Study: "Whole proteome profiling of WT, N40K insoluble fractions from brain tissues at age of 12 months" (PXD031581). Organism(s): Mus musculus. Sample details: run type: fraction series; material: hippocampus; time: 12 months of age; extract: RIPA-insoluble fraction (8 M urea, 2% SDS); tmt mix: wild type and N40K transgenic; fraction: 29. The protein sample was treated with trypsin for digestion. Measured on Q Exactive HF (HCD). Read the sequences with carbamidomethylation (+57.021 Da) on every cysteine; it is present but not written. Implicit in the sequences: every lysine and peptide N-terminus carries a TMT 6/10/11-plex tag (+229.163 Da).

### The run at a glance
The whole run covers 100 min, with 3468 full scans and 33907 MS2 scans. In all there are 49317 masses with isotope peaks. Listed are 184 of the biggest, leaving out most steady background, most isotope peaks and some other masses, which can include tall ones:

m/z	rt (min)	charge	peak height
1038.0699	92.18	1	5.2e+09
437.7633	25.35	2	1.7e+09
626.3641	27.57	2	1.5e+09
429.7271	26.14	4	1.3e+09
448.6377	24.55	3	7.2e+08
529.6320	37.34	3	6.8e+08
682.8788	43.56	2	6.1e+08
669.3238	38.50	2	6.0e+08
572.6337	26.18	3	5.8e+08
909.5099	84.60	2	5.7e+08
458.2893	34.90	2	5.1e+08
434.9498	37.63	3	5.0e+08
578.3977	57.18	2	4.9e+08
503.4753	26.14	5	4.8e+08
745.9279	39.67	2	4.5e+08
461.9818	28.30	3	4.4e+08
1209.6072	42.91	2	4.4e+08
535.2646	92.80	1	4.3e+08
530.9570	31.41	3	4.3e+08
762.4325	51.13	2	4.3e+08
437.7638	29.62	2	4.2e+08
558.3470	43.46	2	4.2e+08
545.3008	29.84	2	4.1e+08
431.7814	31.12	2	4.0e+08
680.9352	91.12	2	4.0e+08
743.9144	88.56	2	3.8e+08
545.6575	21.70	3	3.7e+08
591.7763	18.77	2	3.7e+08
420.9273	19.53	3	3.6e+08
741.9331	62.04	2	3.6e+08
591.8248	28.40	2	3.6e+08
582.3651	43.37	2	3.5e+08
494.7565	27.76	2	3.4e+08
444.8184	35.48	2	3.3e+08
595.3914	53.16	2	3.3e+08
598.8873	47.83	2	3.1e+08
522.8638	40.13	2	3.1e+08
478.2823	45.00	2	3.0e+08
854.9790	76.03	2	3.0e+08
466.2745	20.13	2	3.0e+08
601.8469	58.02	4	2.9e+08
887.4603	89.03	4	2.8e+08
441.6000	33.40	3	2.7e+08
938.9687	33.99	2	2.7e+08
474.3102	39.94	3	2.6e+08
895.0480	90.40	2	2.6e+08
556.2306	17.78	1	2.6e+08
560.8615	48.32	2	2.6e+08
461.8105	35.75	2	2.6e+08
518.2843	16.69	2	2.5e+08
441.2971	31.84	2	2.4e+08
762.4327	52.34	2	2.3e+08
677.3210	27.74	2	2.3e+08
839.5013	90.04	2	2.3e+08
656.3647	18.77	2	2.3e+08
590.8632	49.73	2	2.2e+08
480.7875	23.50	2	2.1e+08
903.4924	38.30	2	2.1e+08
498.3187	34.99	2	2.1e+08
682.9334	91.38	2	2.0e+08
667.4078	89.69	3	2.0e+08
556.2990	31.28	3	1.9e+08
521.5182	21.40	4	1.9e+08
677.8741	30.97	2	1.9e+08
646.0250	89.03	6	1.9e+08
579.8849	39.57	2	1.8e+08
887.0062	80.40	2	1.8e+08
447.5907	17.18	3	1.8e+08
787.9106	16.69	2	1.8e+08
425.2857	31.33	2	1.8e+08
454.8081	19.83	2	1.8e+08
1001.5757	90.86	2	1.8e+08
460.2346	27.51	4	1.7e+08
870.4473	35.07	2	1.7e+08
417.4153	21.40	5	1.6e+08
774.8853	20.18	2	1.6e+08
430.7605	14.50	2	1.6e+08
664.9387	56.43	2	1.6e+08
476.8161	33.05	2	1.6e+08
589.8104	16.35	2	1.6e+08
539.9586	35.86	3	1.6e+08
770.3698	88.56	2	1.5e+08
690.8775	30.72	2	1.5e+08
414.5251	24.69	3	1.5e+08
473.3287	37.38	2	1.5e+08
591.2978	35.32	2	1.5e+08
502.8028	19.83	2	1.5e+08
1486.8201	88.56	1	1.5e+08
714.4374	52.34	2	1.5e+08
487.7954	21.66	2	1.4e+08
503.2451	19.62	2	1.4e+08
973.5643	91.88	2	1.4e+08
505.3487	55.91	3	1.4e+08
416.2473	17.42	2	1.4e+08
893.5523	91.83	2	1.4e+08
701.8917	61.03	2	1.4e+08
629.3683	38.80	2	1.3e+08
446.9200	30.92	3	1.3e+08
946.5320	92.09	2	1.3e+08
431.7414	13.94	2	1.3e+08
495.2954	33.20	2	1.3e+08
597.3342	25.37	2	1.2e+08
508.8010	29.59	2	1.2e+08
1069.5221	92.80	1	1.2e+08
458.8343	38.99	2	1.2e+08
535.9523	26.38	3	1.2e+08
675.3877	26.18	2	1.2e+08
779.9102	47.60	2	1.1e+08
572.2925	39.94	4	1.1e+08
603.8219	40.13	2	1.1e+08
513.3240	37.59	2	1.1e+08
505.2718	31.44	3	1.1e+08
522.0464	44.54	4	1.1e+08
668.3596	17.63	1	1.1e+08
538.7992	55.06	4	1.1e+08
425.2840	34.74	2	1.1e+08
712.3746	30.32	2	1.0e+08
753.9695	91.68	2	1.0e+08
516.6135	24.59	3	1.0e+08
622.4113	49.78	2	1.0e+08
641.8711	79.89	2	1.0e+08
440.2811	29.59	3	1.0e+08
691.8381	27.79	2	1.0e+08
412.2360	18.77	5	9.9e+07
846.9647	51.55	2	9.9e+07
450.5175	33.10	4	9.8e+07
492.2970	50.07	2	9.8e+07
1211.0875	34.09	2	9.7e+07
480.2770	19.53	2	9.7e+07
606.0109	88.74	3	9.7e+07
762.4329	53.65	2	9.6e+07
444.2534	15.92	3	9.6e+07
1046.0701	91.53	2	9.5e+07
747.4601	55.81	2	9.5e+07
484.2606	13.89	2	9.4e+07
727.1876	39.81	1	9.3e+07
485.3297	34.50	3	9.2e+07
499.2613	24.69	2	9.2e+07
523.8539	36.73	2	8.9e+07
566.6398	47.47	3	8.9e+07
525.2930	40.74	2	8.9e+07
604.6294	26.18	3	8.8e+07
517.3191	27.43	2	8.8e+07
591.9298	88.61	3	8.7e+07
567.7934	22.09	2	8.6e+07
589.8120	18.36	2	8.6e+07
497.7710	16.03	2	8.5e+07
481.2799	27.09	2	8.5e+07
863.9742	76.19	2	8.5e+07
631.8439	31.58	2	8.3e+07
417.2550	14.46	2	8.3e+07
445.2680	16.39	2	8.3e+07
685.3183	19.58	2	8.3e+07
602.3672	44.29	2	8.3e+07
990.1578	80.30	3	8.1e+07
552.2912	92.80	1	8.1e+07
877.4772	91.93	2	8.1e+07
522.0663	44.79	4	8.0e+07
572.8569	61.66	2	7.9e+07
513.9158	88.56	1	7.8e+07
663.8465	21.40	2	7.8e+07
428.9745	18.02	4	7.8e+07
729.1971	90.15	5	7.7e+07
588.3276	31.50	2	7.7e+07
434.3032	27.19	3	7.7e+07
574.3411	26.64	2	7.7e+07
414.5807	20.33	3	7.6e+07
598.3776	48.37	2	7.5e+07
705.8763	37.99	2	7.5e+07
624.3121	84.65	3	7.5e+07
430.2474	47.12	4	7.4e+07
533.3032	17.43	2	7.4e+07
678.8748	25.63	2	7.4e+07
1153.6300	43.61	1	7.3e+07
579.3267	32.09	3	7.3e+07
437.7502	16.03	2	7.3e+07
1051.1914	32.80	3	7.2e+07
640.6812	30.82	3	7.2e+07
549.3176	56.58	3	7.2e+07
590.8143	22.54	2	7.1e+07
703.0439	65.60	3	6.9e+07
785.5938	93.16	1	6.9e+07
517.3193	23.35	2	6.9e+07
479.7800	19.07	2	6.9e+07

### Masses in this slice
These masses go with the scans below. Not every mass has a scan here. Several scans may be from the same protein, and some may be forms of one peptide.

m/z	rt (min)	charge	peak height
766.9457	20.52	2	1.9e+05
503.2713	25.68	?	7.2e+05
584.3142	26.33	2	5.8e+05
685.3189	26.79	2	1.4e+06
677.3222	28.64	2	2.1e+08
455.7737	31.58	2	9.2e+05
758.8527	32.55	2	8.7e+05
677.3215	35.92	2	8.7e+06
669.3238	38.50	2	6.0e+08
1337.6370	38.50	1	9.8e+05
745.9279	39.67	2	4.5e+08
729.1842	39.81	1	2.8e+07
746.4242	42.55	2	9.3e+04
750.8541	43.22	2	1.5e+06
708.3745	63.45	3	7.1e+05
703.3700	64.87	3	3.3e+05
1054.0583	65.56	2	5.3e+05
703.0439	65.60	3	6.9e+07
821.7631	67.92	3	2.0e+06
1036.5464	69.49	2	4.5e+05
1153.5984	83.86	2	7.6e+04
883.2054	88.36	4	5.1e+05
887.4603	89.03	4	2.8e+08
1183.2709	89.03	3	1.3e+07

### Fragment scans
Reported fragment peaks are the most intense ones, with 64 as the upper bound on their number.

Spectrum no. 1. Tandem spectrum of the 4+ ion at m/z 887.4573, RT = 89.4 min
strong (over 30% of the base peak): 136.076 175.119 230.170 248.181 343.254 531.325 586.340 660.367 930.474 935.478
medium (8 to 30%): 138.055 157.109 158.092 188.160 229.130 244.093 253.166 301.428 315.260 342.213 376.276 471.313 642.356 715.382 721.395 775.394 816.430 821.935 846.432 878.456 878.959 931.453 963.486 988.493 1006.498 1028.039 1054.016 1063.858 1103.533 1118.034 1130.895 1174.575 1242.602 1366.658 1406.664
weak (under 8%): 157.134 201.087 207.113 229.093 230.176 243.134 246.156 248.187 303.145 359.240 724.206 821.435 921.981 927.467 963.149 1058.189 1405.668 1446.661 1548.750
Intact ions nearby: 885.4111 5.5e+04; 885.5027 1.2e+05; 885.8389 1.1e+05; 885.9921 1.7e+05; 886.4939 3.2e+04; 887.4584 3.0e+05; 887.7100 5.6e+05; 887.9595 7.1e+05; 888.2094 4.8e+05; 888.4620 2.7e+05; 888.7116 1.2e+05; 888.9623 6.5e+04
Fragment ions:
y1: 175.12
y2: 246.16
y3: 359.24
y5: 531.33
y6: 660.37
y7: 775.39
y8: 846.43
y10: 1103.53
y20++: 1118.03
y21++: 1174.58
b1: 343.25
b2: 471.31
b3: 586.34
b4: 715.38
b5: 816.43
b6: 930.47
b10++: 721.40
b12++: 821.44
b13++: 878.46
b14++: 935.48
b23+++: 963.15
y1-H2O: 157.11
y1-NH3: 158.09
y2-NH3: 229.13
y3-NH3: 342.21
y6-H2O: 642.36
y11-NH3: 1242.60
y12-NH3: 1405.67
a1: 315.26
int EA: 201.09
int NN: 229.09
int LE: 243.13
int QD: 244.09
immonium Y: 136.08
whole tag: 230.17
b13++ iso1: 878.96
b23+++ iso1: 963.49
y12-NH3 iso1: 1406.66
Proposed sequence: LQDETNLRLEAENNLAAYRQEADEATLAR, 99%
Protein: Glial fibrillary acidic protein (Gfap, P03995)

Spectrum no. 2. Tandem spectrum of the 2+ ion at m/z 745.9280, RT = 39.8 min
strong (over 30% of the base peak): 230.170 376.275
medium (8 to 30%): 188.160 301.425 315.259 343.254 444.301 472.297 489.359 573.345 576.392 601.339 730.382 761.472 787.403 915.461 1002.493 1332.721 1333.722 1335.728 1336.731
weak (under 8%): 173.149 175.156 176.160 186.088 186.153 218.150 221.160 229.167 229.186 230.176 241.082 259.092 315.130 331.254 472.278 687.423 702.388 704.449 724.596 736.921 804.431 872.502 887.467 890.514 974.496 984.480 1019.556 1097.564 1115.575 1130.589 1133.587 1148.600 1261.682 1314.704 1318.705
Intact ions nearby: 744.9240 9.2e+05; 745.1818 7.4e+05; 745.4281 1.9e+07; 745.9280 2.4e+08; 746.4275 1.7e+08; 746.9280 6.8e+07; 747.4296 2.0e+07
Fragment ions:
y1: 376.28
y2: 489.36
y3: 576.39
y4: 704.45
y5: 761.47
y6: 890.51
y7: 1019.56
y8: 1148.60
b1: 343.25
b2: 472.30
b3: 601.34
b4: 730.38
b5: 787.40
b6: 915.46
b7: 1002.49
b8: 1115.58
y4-NH3: 687.42
y6-H2O: 872.50
y8-H2O: 1130.59
b7-H2O: 984.48
b8-H2O: 1097.56
a1: 315.26
a2: 444.30
a3: 573.35
a4: 702.39
a6: 887.47
a7: 974.50
prec-H2O++: 736.92
int GQ: 186.09
int EE-H2O: 241.08
int EE: 259.09
int EGQ: 315.13
whole tag: 230.17
Proposed sequence: LEEEGQSLK, 99%
Protein: Glial fibrillary acidic protein (Gfap, P03995)

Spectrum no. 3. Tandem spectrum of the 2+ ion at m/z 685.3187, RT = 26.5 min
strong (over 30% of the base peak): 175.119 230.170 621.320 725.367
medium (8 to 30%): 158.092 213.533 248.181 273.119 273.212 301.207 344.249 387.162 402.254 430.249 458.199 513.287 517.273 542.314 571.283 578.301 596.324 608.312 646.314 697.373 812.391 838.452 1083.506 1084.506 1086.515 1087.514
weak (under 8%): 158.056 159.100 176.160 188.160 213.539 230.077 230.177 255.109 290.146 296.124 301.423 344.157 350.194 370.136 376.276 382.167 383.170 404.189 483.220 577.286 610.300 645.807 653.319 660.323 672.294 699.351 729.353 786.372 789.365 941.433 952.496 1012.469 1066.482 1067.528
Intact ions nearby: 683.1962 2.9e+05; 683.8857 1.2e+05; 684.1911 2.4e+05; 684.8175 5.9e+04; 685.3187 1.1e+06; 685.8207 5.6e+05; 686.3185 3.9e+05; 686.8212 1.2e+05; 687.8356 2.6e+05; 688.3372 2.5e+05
Fragment ions:
y1: 175.12
y2: 290.15
y3: 404.19
y4: 517.27
y5: 646.31
b1: 301.21
b2: 430.25
b3: 577.29
y1-NH3: 158.09
y2-NH3: 273.12
y3-NH3: 387.16
y6-CH4SO: 729.35
b3-CH4SO: 513.29
b4-CH4SO: 660.32
b5-CH4SO: 789.37
a1: 273.21
a2: 402.25
prec-CH4SO++: 653.32
whole tag: 230.17
Proposed sequence: AEM(+15.99)M(+15.99)ELNDR, 99%
Protein: Glial fibrillary acidic protein (Gfap, P03995)

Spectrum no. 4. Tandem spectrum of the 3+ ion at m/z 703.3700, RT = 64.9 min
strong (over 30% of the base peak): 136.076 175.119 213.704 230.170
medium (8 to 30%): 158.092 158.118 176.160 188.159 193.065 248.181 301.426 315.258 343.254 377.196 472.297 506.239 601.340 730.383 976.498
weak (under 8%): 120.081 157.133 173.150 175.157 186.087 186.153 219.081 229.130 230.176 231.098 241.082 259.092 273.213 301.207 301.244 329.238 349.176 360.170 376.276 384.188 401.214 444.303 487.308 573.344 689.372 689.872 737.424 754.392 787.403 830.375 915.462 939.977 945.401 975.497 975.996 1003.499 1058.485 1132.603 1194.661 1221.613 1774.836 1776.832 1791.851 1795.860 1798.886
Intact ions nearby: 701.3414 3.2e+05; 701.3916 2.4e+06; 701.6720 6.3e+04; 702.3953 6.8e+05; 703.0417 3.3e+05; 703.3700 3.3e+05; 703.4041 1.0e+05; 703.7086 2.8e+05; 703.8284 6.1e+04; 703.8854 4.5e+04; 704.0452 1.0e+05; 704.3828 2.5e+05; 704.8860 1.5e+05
Fragment ions:
y1: 175.12
y3: 377.20
y4: 506.24
y10++: 689.37
b1: 343.25
b2: 472.30
b3: 601.34
b4: 730.38
b5: 787.40
b6: 915.46
y1-NH3: 158.09
y2-NH3: 229.13
y3-NH3: 360.17
a1: 315.26
a2: 444.30
a3: 573.34
whole tag: 230.17
y10++ iso1: 689.87
Proposed sequence: LEEEGQSLKEEMAR selected as M+1, 35%; LEEEGQ(+0.98)SLKEEMAR, 25%
A deamidated peptide is hard to tell from a heavier isotope of the unmodified one.
Protein: Glial fibrillary acidic protein (Gfap, P03995), if the peptide is right

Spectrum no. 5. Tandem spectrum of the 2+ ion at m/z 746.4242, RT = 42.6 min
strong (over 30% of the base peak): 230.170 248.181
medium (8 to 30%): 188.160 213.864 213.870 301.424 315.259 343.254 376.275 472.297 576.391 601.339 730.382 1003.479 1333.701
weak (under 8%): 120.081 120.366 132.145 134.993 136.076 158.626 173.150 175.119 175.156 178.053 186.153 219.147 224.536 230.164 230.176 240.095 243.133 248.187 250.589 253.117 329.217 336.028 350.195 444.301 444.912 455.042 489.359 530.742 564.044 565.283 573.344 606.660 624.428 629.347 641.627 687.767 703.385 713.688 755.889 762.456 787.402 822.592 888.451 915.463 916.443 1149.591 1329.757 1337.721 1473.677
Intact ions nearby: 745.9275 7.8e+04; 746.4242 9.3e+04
Relative to scan 2, the neutral mass is about 0.99 Da heavier. The peaks in common include scan 2's b1, b2, b3, b4, b5, y1, y2 and y3. Shifted by that mass: scan 2's b6 to 916.44, b7 to 1003.48, y5 to 762.46, y8 to 1149.59.
Fragment ions:
y1: 376.28
y2: 489.36
y3: 576.39
y5: 762.46
y8: 1149.59
b1: 343.25
b2: 472.30
b3: 601.34
b4: 730.38
b5: 787.40
b6: 916.44
b7: 1003.48
a1: 315.26
a2: 444.30
a3: 573.34
a6: 888.45
whole tag: 230.17
Proposed sequence: LEEEGQ(+0.98)SLK, 99%
Protein: Glial fibrillary acidic protein (Gfap, P03995)

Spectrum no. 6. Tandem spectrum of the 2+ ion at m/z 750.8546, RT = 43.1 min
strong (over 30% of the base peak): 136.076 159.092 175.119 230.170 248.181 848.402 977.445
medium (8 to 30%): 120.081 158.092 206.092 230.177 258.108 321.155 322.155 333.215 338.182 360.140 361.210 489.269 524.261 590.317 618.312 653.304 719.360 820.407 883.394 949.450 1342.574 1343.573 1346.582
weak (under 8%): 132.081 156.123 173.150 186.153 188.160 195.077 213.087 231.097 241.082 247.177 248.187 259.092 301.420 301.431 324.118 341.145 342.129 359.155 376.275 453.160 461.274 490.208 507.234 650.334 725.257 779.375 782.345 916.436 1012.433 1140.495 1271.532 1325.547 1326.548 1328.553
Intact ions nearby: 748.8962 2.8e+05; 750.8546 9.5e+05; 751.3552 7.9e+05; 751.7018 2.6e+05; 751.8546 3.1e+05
Fragment ions:
y1: 175.12
y2: 338.18
y3: 524.26
y4: 653.30
y5: 782.35
y6: 883.39
y7: 1012.43
y8: 1140.50
b1: 361.21
b2: 489.27
b3: 618.31
b4: 719.36
b5: 848.40
b6: 977.45
y1-NH3: 158.09
y2-NH3: 321.16
y3-NH3: 507.23
a1: 333.22
a2: 461.27
a3: 590.32
a5: 820.41
a6: 949.45
int ET-H2O: 213.09
int ET: 231.10
int EE-H2O: 241.08
int QE: 258.11
int EE: 259.09
int QET-H2O: 341.15
int ETE-H2O: 342.13
int QET: 359.16
int ETE: 360.14
immonium Y: 136.08
immonium W: 159.09
whole tag: 230.17
Proposed sequence: MQETEEWYR, 99%
Protein: Glial fibrillary acidic protein (Gfap, P03995)

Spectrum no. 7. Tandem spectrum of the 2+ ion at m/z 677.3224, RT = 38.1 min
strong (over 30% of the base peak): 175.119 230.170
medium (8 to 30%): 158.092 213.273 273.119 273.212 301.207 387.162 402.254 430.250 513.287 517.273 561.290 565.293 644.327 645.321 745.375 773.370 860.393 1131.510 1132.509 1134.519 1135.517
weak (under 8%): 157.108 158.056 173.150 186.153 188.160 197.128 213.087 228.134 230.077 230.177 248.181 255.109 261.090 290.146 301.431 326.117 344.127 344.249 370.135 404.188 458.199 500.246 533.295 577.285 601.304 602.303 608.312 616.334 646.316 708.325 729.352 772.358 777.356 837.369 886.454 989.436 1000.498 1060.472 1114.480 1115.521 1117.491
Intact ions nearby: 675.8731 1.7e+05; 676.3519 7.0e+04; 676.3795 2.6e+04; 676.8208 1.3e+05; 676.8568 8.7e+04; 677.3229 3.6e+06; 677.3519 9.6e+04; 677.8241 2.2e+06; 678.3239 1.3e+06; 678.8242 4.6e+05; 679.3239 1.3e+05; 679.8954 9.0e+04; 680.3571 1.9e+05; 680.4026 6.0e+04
Against scan 3, this peptide measures about 15.99 Da lighter. Shared peaks include scan 3's b1, b2, b3, y1, y2, y3, y4 and y5.
Fragment ions:
y1: 175.12
y2: 290.15
y3: 404.19
y4: 517.27
y5: 646.32
y6: 777.36
b1: 301.21
b2: 430.25
b3: 577.29
b4: 708.33
b5: 837.37
y1-H2O: 157.11
y1-NH3: 158.09
y2-NH3: 273.12
y3-NH3: 387.16
y4-NH3: 500.25
y7-CH4SO: 860.39
y8-CH4SO: 989.44
b3-CH4SO: 513.29
b4-CH4SO: 644.33
b5-CH4SO: 773.37
b6-CH4SO: 886.45
b7-CH4SO: 1000.50
b8-CH4SO: 1115.52
a1: 273.21
a2: 402.25
prec-CH4SO++: 645.32
int LN: 228.13
int ND: 230.08
int ME: 261.09
whole tag: 230.17
Proposed sequence: AEM(+15.99)MELNDR, 95%; AEMM(+15.99)ELNDR, 5%
Same sequence; the site is what is uncertain.
Protein: Glial fibrillary acidic protein (Gfap, P03995)

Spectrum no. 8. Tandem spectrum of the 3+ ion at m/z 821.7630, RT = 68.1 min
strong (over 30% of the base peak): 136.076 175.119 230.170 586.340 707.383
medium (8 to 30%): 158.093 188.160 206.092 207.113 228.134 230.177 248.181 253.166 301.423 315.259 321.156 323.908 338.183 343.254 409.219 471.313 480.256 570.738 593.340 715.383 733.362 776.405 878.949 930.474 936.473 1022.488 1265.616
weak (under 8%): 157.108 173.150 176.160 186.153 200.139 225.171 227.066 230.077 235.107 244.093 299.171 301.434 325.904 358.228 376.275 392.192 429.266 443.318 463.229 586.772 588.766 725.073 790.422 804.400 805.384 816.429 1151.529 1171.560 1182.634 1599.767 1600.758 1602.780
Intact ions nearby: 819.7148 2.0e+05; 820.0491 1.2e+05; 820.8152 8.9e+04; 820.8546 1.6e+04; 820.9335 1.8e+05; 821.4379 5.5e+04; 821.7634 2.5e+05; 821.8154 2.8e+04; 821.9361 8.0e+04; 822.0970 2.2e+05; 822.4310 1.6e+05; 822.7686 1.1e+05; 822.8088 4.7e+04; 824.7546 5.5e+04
Compared with scan 1, the neutral mass is about 1083.53 Da lighter. The peaks in common include scan 1's b1, b2, b3, b4, b5, b6 and y1.
Fragment ions:
y1: 175.12
y2: 338.18
y3: 409.22
y4: 480.26
y5: 593.34
y6: 707.38
y9: 1022.49
y10: 1151.53
b1: 343.25
b2: 471.31
b3: 586.34
b4: 715.38
b5: 816.43
b6: 930.47
b13++: 878.95
y1-H2O: 157.11
y1-NH3: 158.09
y2-NH3: 321.16
y3-NH3: 392.19
y4-NH3: 463.23
y7-NH3: 805.38
b8-NH3: 1182.63
a1: 315.26
a2: 443.32
int NL-CO: 200.14
int AY-CO: 207.11
int NL: 228.13
int N(+0.98)N: 230.08
int AY: 235.11
int QD: 244.09
int NLA: 299.17
immonium Y: 136.08
whole tag: 230.17
Proposed sequence: LQDETNLRLEAEN(+0.98)NLAAYR, 99%
Protein: Glial fibrillary acidic protein (Gfap, P03995)

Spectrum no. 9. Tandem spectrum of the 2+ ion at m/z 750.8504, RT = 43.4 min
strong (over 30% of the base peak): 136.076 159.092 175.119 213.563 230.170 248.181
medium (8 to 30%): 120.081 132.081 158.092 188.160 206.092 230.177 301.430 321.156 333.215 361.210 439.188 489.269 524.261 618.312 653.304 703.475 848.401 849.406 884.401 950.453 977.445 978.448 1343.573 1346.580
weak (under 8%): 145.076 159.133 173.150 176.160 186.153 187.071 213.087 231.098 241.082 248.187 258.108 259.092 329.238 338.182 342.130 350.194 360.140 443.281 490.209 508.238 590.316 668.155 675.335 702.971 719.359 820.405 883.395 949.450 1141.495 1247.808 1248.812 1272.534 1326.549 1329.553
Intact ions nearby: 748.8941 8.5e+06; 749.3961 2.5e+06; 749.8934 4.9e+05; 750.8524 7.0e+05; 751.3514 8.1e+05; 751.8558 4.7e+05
Same precursor as scan 6 and at about the same time. Shared peaks include scan 6's b4, b5, b6, y1, y2, y3, y4 and y6.
Fragment ions:
y1: 175.12
y2: 338.18
y3: 524.26
y4: 653.30
y6: 883.40
b1: 361.21
b2: 489.27
b3: 618.31
b4: 719.36
b5: 848.40
b6: 977.45
y1-NH3: 158.09
y2-NH3: 321.16
a1: 333.22
a3: 590.32
a5: 820.41
a6: 949.45
int ETE-H2O: 342.13
int ETE: 360.14
immonium Y: 136.08
immonium W: 159.09
whole tag: 230.17
a6 iso1: 950.45
Proposed sequence: MQETEEWYR, 99%
Protein: Glial fibrillary acidic protein (Gfap, P03995)

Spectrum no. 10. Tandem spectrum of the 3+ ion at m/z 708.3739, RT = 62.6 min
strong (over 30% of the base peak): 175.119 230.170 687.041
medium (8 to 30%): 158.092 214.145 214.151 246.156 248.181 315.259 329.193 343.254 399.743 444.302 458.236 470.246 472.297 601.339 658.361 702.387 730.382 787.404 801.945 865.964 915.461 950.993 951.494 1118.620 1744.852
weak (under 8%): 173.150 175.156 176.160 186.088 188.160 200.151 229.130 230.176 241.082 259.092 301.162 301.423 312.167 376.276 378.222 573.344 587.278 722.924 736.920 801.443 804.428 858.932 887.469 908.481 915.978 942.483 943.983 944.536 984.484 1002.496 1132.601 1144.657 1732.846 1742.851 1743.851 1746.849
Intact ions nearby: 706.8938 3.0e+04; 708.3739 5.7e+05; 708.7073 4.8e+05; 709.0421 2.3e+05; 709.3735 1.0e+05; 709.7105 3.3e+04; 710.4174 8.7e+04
Against scan 2, the neutral mass is about 632.26 Da heavier. Shared peaks include scan 2's b1, b2, b3, b4, b5, b6 and b7.
Fragment ions:
y1: 175.12
y2: 246.16
b1: 343.25
b2: 472.30
b3: 601.34
b4: 730.38
b5: 787.40
b6: 915.46
b7: 1002.50
b9++: 736.92
b10++: 801.44
b11++: 865.96
y1-NH3: 158.09
y2-NH3: 229.13
y3-CH4SO: 329.19
y4-CH4SO: 458.24
y5-CH4SO: 587.28
y6-CH4SO: 944.54
y8-CH4SO: 1144.66
b7-H2O: 984.48
a1: 315.26
a2: 444.30
a3: 573.34
a4: 702.39
a6: 887.47
prec-CH4SO+++: 687.04
whole tag: 230.17
b10++ iso1: 801.95
Proposed sequence: LEEEGQSLKEEM(+15.99)AR, 99%
Protein: Glial fibrillary acidic protein (Gfap, P03995)

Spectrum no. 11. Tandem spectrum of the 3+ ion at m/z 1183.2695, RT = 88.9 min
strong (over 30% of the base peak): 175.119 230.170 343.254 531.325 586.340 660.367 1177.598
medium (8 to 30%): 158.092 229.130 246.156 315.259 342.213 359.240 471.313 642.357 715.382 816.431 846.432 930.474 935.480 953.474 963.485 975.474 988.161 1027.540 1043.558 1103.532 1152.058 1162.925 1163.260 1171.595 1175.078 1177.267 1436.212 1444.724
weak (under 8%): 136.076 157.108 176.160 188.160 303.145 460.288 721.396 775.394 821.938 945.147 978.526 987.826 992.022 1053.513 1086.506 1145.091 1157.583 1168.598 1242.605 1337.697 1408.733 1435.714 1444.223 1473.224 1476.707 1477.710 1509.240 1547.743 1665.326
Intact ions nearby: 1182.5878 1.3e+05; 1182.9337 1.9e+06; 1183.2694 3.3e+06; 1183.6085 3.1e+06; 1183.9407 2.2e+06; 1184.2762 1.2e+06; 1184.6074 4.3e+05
Fragment ions:
y1: 175.12
y2: 246.16
y3: 359.24
y4: 460.29
y5: 531.33
y6: 660.37
y7: 775.39
y8: 846.43
y9: 975.47
y10: 1103.53
y17++: 953.47
y19++: 1053.51
y26+++: 987.83
b1: 343.25
b2: 471.31
b3: 586.34
b4: 715.38
b5: 816.43
b6: 930.47
b7: 1043.56
b10++: 721.40
b14++: 935.48
b15++: 992.02
b16++: 1027.54
b23++: 1444.22
y1-H2O: 157.11
y1-NH3: 158.09
y2-NH3: 229.13
y3-NH3: 342.21
y6-H2O: 642.36
y10-NH3: 1086.51
y11-NH3: 1242.61
y13-NH3: 1476.71
y14-NH3: 1547.74
b23-NH3++: 1435.71
a1: 315.26
prec-NH3+++: 1177.27
immonium Y: 136.08
whole tag: 230.17
y26+++ iso1: 988.16
prec-NH3+++ iso1: 1177.60
b23-NH3++ iso1: 1436.21
b23++ iso1: 1444.72
y13-NH3 iso1: 1477.71
Proposed sequence: LQDETNLRLEAENNLAAYRQEADEATLAR selected as M+1, 85%
Protein: Glial fibrillary acidic protein (Gfap, P03995)

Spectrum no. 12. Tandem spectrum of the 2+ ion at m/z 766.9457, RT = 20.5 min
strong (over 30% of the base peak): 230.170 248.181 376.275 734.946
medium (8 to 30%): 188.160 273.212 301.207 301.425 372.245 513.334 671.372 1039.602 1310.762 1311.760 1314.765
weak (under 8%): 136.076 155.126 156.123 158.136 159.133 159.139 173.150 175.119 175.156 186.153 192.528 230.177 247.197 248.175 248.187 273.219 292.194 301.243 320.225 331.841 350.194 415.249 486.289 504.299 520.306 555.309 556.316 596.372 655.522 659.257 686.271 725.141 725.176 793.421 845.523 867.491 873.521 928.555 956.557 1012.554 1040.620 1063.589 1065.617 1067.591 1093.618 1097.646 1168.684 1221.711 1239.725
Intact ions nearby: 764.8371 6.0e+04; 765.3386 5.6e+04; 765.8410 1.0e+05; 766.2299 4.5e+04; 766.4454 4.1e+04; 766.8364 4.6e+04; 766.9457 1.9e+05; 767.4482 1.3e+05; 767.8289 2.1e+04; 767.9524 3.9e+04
Fragment ions: none
Proposed sequence: none found

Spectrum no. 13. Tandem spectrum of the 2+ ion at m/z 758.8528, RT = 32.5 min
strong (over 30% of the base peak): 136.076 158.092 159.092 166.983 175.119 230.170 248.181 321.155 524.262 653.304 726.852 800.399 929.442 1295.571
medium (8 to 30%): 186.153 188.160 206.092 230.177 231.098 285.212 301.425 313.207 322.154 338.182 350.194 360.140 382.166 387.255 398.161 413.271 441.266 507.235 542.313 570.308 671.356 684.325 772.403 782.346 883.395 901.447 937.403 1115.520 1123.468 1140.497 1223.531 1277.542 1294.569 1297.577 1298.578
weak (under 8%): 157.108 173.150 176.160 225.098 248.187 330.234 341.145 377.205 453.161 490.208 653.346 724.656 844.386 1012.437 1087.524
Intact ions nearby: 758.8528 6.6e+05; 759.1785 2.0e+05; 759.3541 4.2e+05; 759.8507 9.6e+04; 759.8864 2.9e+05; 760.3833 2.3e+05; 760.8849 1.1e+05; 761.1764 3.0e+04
Compared with scan 6, this peptide measures about 16.00 Da heavier. Recurring here: that scan's y1, y2, y3, y4, y5, y6, y7 and y8. Moved by the same mass: scan 6's b1 to 377.21.
Fragment ions:
y1: 175.12
y2: 338.18
y3: 524.26
y4: 653.30
y5: 782.35
y6: 883.40
y7: 1012.44
y8: 1140.50
b1: 377.21
y1-H2O: 157.11
y1-NH3: 158.09
y2-NH3: 321.16
y3-NH3: 507.24
y8-NH3: 1123.47
b2-CH4SO: 441.27
b3-CH4SO: 570.31
b4-CH4SO: 671.36
b5-CH4SO: 800.40
b6-CH4SO: 929.44
b7-CH4SO: 1115.52
prec-CH4SO++: 726.85
int ETE: 360.14
immonium Y: 136.08
immonium W: 159.09
whole tag: 230.17
Proposed sequence: M(+15.99)QETEEWYR, 99%
Protein: Glial fibrillary acidic protein (Gfap, P03995)

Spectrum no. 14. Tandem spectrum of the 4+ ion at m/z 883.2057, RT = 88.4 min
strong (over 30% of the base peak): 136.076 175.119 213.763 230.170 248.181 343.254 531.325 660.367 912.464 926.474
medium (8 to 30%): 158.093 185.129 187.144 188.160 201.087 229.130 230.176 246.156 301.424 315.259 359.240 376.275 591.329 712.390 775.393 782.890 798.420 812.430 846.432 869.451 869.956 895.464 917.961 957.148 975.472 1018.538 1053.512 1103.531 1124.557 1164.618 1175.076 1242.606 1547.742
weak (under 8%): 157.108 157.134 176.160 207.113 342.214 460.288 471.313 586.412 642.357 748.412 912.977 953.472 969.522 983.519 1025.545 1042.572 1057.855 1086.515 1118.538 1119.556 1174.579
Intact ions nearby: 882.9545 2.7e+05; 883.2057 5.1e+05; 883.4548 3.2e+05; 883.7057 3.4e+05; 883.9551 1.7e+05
Fragment ions:
y1: 175.12
y2: 246.16
y3: 359.24
y4: 460.29
y5: 531.33
y6: 660.37
y7: 775.39
y8: 846.43
y9: 975.47
y10: 1103.53
y14++: 782.89
y17++: 953.47
y19++: 1053.51
y21++: 1174.58
b1: 343.25
b2: 471.31
b26+++: 1057.86
y1-H2O: 157.11
y1-NH3: 158.09
y2-NH3: 229.13
y3-NH3: 342.21
y6-H2O: 642.36
y10-NH3: 1086.52
y11-NH3: 1242.61
y14-NH3: 1547.74
b5-H2O: 798.42
b8-H2O: 1164.62
b14-H2O++: 917.96
a1: 315.26
int LA-CO: 157.13
int LA: 185.13
int EA: 201.09
immonium Y: 136.08
whole tag: 230.17
y21++ iso1: 1175.08
Proposed sequence: LQDETN(-17.03)LRLEAENNLAAYRQEADEATLAR, 50%
Protein: Glial fibrillary acidic protein (Gfap, P03995), if the peptide is right

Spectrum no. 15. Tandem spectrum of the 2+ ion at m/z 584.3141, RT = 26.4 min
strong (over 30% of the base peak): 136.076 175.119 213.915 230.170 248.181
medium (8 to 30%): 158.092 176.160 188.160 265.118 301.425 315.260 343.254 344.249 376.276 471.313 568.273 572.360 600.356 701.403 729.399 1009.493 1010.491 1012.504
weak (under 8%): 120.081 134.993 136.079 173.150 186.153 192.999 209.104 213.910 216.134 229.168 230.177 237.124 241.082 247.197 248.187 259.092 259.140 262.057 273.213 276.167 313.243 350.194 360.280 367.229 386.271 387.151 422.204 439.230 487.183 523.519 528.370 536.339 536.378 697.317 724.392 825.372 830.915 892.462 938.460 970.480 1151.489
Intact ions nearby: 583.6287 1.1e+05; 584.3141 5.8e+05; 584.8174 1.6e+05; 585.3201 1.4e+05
Fragment ions:
y1: 175.12
y2: 276.17
y3: 439.23
y4: 568.27
y5: 697.32
y6: 825.37
b1: 343.25
b2: 471.31
b3: 600.36
b4: 729.40
b5: 892.46
y1-NH3: 158.09
y2-NH3: 259.14
y3-NH3: 422.20
a1: 315.26
a3: 572.36
a4: 701.40
int QEE: 387.15
immonium Y: 136.08
whole tag: 230.17
Proposed sequence: LQEEYTR, 99%
Protein: Tyrosine-protein phosphatase non-receptor type 4 (Ptpn4, Q9WU22) (or a close relative)

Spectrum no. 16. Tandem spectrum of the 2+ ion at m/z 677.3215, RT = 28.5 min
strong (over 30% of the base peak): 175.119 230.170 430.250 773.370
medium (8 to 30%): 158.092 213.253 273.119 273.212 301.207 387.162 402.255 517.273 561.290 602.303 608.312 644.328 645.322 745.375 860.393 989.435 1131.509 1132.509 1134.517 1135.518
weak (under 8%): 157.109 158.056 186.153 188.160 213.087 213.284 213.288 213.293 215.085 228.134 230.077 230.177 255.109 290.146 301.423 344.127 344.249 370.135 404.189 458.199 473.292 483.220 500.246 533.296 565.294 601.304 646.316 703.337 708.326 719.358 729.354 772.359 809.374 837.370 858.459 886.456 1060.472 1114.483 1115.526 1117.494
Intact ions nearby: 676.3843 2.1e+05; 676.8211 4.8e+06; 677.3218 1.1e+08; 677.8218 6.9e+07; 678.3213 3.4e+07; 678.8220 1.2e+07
The same precursor as scan 7, but 10 min earlier. A modification may sit on another residue here, which would move the fragments between the two sites. Shared peaks include scan 7's b2, b4, b5, y1, y2, y3, y4 and y5.
Fragment ions:
y1: 175.12
y2: 290.15
y3: 404.19
y4: 517.27
y5: 646.32
b1: 301.21
b2: 430.25
b3: 561.29
b4: 708.33
b5: 837.37
y1-H2O: 157.11
y1-NH3: 158.09
y2-NH3: 273.12
y3-NH3: 387.16
y4-NH3: 500.25
y6-CH4SO: 729.35
y7-CH4SO: 860.39
y8-CH4SO: 989.44
b4-CH4SO: 644.33
b5-CH4SO: 773.37
b6-CH4SO: 886.46
b8-CH4SO: 1115.53
a1: 273.21
a2: 402.26
a3: 533.30
a5: 809.37
prec-CH4SO++: 645.32
int LN: 228.13
int ND: 230.08
whole tag: 230.17
Proposed sequence: AEMM(+15.99)ELNDR, 98%
Protein: Glial fibrillary acidic protein (Gfap, P03995)

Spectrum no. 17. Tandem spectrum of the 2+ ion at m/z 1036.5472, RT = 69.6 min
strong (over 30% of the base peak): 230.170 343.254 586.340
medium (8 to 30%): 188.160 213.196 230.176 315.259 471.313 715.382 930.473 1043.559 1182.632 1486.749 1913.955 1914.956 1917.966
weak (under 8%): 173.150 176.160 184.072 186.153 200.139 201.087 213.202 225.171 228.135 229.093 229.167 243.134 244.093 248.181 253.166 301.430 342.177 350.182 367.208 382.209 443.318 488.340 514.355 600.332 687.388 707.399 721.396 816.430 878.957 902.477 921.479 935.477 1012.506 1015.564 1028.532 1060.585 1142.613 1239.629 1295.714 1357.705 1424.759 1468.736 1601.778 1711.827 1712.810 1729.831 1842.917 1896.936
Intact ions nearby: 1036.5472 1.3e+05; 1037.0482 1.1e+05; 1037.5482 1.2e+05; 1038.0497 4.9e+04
Relative to scan 1, this peptide measures about 1474.72 Da lighter. Shared peaks include that scan's b1, b2, b3, b4, b5, b6, b10++ and b14++.
Fragment ions:
y10: 1142.61
y12: 1357.71
y13: 1486.75
y14: 1601.78
y15: 1729.83
b1: 343.25
b2: 471.31
b3: 586.34
b4: 715.38
b5: 816.43
b6: 930.47
b7: 1043.56
b8++: 600.33
b10++: 721.40
b14++: 935.48
y9-NH3: 1012.51
y11-NH3: 1239.63
y13-H2O: 1468.74
y15-H2O: 1711.83
y15-NH3: 1712.81
b8-NH3: 1182.63
b9-NH3: 1295.71
b10-NH3: 1424.76
a1: 315.26
a2: 443.32
a4: 687.39
a6: 902.48
a7: 1015.56
int NL-CO: 200.14
int EA: 201.09
int NL: 228.14
int NN: 229.09
int LE: 243.13
int QD: 244.09
int NNL: 342.18
whole tag: 230.17
Proposed sequence: LQDETNLRLEAENNLA, 99%
Protein: Glial fibrillary acidic protein (Gfap, P03995)

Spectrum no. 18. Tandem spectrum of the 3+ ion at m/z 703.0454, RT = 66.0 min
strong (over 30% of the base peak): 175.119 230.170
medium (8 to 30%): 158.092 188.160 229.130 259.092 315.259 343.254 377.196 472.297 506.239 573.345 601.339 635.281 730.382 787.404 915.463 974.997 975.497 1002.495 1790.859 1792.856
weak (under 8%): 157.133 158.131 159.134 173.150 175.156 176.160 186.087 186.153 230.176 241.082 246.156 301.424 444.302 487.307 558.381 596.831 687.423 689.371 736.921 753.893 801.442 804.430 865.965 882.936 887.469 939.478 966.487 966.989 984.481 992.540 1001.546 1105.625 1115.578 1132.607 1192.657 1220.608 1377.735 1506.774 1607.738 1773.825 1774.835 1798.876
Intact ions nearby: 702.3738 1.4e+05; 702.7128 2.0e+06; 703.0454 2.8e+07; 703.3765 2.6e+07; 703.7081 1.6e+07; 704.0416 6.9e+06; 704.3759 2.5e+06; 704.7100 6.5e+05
Against scan 10, this peptide measures about 15.99 Da lighter. Recurring here: scan 10's b5, b6, b7, b9++, b10++, b11++, y1 and y2.
Fragment ions:
y1: 175.12
y2: 246.16
y3: 377.20
y4: 506.24
y5: 635.28
y6: 992.54
y7: 1105.63
y8: 1192.66
y8++: 596.83
y10: 1377.74
y10++: 689.37
y11: 1506.77
y11++: 753.89
y13++: 882.94
b1: 343.25
b2: 472.30
b3: 601.34
b4: 730.38
b5: 787.40
b6: 915.46
b7: 1002.50
b8: 1115.58
b9++: 736.92
b10++: 801.44
b11++: 865.97
y1-NH3: 158.09
y2-NH3: 229.13
b7-H2O: 984.48
a1: 315.26
a2: 444.30
a3: 573.35
a6: 887.47
int GQ: 186.09
int EE-H2O: 241.08
int EE: 259.09
int KE: 487.31
int SLK: 558.38
int SLKE: 687.42
whole tag: 230.17
Proposed sequence: LEEEGQSLKEEMAR, 99%
Protein: Glial fibrillary acidic protein (Gfap, P03995)

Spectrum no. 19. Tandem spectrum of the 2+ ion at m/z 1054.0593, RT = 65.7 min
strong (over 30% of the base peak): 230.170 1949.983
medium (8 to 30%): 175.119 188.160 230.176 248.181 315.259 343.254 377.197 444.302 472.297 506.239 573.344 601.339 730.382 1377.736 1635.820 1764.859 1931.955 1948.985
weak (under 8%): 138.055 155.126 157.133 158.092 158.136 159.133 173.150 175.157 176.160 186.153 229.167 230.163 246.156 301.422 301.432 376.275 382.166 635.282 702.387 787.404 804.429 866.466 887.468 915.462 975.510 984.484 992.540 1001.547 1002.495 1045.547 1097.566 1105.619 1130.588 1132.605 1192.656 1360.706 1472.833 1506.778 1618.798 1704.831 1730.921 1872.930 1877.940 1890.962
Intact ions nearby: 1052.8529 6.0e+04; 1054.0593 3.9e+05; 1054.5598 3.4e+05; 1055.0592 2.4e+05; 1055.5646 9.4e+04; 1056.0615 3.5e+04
Same neutral mass as scan 18, in a different charge state and at about the same time. Recurring here: scan 18's y3, y4, y5, y6, y7, y8, y10 and y11.
Fragment ions:
y1: 175.12
y2: 246.16
y3: 377.20
y4: 506.24
y5: 635.28
y6: 992.54
y7: 1105.62
y8: 1192.66
y10: 1377.74
y11: 1506.78
y12: 1635.82
y13: 1764.86
b1: 343.25
b2: 472.30
b3: 601.34
b4: 730.38
b5: 787.40
b6: 915.46
b7: 1002.50
b9: 1472.83
b11: 1730.92
y1-NH3: 158.09
y6-NH3: 975.51
y10-NH3: 1360.71
y12-NH3: 1618.80
b7-H2O: 984.48
b8-H2O: 1097.57
a1: 315.26
a2: 444.30
a3: 573.34
a4: 702.39
a6: 887.47
prec-NH3++: 1045.55
whole tag: 230.17
Proposed sequence: LEEEGQSLKEEMAR, 99%
Protein: Glial fibrillary acidic protein (Gfap, P03995)

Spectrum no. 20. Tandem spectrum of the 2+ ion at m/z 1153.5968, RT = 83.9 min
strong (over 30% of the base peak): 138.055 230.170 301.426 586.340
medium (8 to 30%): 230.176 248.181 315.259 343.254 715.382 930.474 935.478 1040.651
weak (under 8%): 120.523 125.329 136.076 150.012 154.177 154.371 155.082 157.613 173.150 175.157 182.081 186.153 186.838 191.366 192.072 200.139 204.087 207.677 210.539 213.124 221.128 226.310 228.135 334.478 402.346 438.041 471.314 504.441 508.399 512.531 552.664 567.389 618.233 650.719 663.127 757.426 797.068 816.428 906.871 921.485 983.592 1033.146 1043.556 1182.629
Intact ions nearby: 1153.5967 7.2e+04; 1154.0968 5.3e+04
Compared with scan 17, the neutral mass is about 234.10 Da heavier. Shared peaks include scan 17's b1, b2, b3, b4, b5, b6, b7 and b14++.
Fragment ions:
y1: 182.08
b1: 343.25
b2: 471.31
b3: 586.34
b4: 715.38
b5: 816.43
b6: 930.47
b7: 1043.56
b14++: 935.48
b8-NH3: 1182.63
a1: 315.26
immonium Y: 136.08
whole tag: 230.17
Proposed sequence: LQDETNLRLEAENNLAAY, 99%
Protein: Glial fibrillary acidic protein (Gfap, P03995)

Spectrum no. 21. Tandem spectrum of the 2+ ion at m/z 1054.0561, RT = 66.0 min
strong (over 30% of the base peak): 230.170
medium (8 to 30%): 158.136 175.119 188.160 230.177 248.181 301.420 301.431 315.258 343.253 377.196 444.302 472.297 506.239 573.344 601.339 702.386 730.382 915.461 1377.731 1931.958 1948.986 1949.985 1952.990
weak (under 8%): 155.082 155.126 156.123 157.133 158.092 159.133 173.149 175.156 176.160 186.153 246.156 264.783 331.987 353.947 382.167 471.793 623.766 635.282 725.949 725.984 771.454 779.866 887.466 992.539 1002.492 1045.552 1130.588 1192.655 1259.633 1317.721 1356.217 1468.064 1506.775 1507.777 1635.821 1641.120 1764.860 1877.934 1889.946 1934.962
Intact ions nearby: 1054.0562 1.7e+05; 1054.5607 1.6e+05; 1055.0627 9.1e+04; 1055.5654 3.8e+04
Same precursor as scan 19 and at about the same time. Recurring here: that scan's y4, y5, y6, y8, y10, y11, y12 and y13.
Fragment ions:
y1: 175.12
y2: 246.16
y3: 377.20
y4: 506.24
y5: 635.28
y6: 992.54
y8: 1192.66
y10: 1377.73
y11: 1506.78
y12: 1635.82
y13: 1764.86
b1: 343.25
b2: 472.30
b3: 601.34
b4: 730.38
b6: 915.46
b7: 1002.49
y1-NH3: 158.09
a1: 315.26
a2: 444.30
a3: 573.34
a4: 702.39
a6: 887.47
prec-NH3++: 1045.55
whole tag: 230.17
y11 iso1: 1507.78
Proposed sequence: LEEEGQSLKEEMAR, 99%
Protein: Glial fibrillary acidic protein (Gfap, P03995)

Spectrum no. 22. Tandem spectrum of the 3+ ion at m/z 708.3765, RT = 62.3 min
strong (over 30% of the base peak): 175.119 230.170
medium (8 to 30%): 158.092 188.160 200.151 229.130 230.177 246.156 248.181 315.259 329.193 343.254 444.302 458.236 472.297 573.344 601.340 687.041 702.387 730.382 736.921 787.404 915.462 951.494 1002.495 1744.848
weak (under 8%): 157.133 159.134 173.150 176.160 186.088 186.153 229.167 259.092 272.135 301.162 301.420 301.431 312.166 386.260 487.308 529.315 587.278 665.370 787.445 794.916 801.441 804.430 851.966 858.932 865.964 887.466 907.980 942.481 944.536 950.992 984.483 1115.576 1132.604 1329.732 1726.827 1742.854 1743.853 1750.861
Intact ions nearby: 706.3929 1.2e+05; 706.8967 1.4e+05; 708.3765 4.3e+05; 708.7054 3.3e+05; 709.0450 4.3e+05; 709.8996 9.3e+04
The same precursor as scan 10 and at about the same time. Shared peaks include that scan's b5, b6, b7, b9++, b10++, b11++, y1 and y2.
Fragment ions:
y1: 175.12
y2: 246.16
b1: 343.25
b2: 472.30
b3: 601.34
b4: 730.38
b5: 787.40
b6: 915.46
b7: 1002.50
b8: 1115.58
b9++: 736.92
b10++: 801.44
b11++: 865.96
y1-NH3: 158.09
y2-NH3: 229.13
y3-CH4SO: 329.19
y4-CH4SO: 458.24
y5-CH4SO: 587.28
y6-CH4SO: 944.54
y10-CH4SO: 1329.73
b7-H2O: 984.48
a1: 315.26
a2: 444.30
a3: 573.34
a4: 702.39
a6: 887.47
prec-CH4SO+++: 687.04
whole tag: 230.17
Proposed sequence: LEEEGQSLKEEM(+15.99)AR, 99%
Protein: Glial fibrillary acidic protein (Gfap, P03995)

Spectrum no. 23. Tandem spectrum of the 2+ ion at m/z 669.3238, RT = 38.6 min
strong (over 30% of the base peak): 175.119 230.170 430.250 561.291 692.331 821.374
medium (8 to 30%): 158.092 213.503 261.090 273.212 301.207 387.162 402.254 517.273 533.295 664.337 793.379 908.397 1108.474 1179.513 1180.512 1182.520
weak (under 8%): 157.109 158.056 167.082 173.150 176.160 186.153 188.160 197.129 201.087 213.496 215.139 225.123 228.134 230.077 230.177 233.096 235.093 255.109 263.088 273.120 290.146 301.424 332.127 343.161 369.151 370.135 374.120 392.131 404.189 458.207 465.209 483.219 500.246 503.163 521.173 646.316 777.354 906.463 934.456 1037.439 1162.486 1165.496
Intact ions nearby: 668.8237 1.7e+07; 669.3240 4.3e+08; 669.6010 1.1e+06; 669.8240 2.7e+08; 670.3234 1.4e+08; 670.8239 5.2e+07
Against scan 16, the neutral mass is about 16.00 Da lighter. The peaks in common include scan 16's b1, b2, b3, y1, y2, y3, y4 and y5. Shifted by that mass: that scan's b4 to 692.33, b5 to 821.37.
Fragment ions:
y1: 175.12
y2: 290.15
y3: 404.19
y4: 517.27
y5: 646.32
y6: 777.35
y7: 908.40
y8: 1037.44
b1: 301.21
b2: 430.25
b3: 561.29
b4: 692.33
b5: 821.37
b6: 934.46
y1-H2O: 157.11
y1-NH3: 158.09
y2-NH3: 273.12
y3-NH3: 387.16
y4-NH3: 500.25
a1: 273.21
a2: 402.25
a3: 533.30
a4: 664.34
a5: 793.38
a6: 906.46
int LN: 228.13
int ND: 230.08
int EM-CO: 233.10
int MM-CO: 235.09
int EM: 261.09
int MM: 263.09
int LND: 343.16
int EMM-H2O: 374.12
int EMM: 392.13
int EMME: 521.17
whole tag: 230.17
Proposed sequence: AEMMELNDR, 99%
Protein: Glial fibrillary acidic protein (Gfap, P03995)

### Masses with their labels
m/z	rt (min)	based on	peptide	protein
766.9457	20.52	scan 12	unlabelled	-
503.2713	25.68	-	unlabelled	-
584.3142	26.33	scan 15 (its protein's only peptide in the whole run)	LQEEYTR	Ptpn4 (or a close relative) (rests on one peptide)
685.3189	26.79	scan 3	AEM(+15.99)M(+15.99)ELNDR	Gfap
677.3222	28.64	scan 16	AEMM(+15.99)ELNDR	Gfap
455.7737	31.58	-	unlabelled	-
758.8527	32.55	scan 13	M(+15.99)QETEEWYR	Gfap
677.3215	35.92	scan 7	AEM(+15.99)MELNDR (site uncertain)	Gfap
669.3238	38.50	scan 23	AEMMELNDR	Gfap
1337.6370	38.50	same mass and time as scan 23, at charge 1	AEMMELNDR	Gfap
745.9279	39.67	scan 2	LEEEGQSLK	Gfap
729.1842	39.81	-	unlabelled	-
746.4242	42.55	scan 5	LEEEGQ(+0.98)SLK	Gfap
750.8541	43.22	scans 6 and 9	MQETEEWYR	Gfap
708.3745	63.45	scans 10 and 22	LEEEGQSLKEEM(+15.99)AR	Gfap
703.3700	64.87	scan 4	LEEEGQSLKEEMAR selected as M+1 (only a guess)	Gfap, if the peptide is right
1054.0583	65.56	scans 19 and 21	LEEEGQSLKEEMAR	Gfap
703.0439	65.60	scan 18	LEEEGQSLKEEMAR	Gfap
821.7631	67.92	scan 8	LQDETNLRLEAEN(+0.98)NLAAYR	Gfap
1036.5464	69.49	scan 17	LQDETNLRLEAENNLA	Gfap
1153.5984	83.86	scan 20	LQDETNLRLEAENNLAAY	Gfap
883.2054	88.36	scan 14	LQDETN(-17.03)LRLEAENNLAAYRQEADEATLAR (only a guess)	Gfap, if the peptide is right
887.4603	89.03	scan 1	LQDETNLRLEAENNLAAYRQEADEATLAR	Gfap
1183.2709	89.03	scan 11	LQDETNLRLEAENNLAAYRQEADEATLAR selected as M+1	Gfap

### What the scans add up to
- Scans 1, 2, 3, 5, 6, 7, 8, 9, 10, 11, 13, 16, 17, 18, 19, 20, 21, 22 and 23: 8 peptides of Glial fibrillary acidic protein (Gfap, P03995). These scans cover residues 68-76, 152-180, 247-255 and 328-341 of its 430 residues. Scans 4 and 14 may belong here too.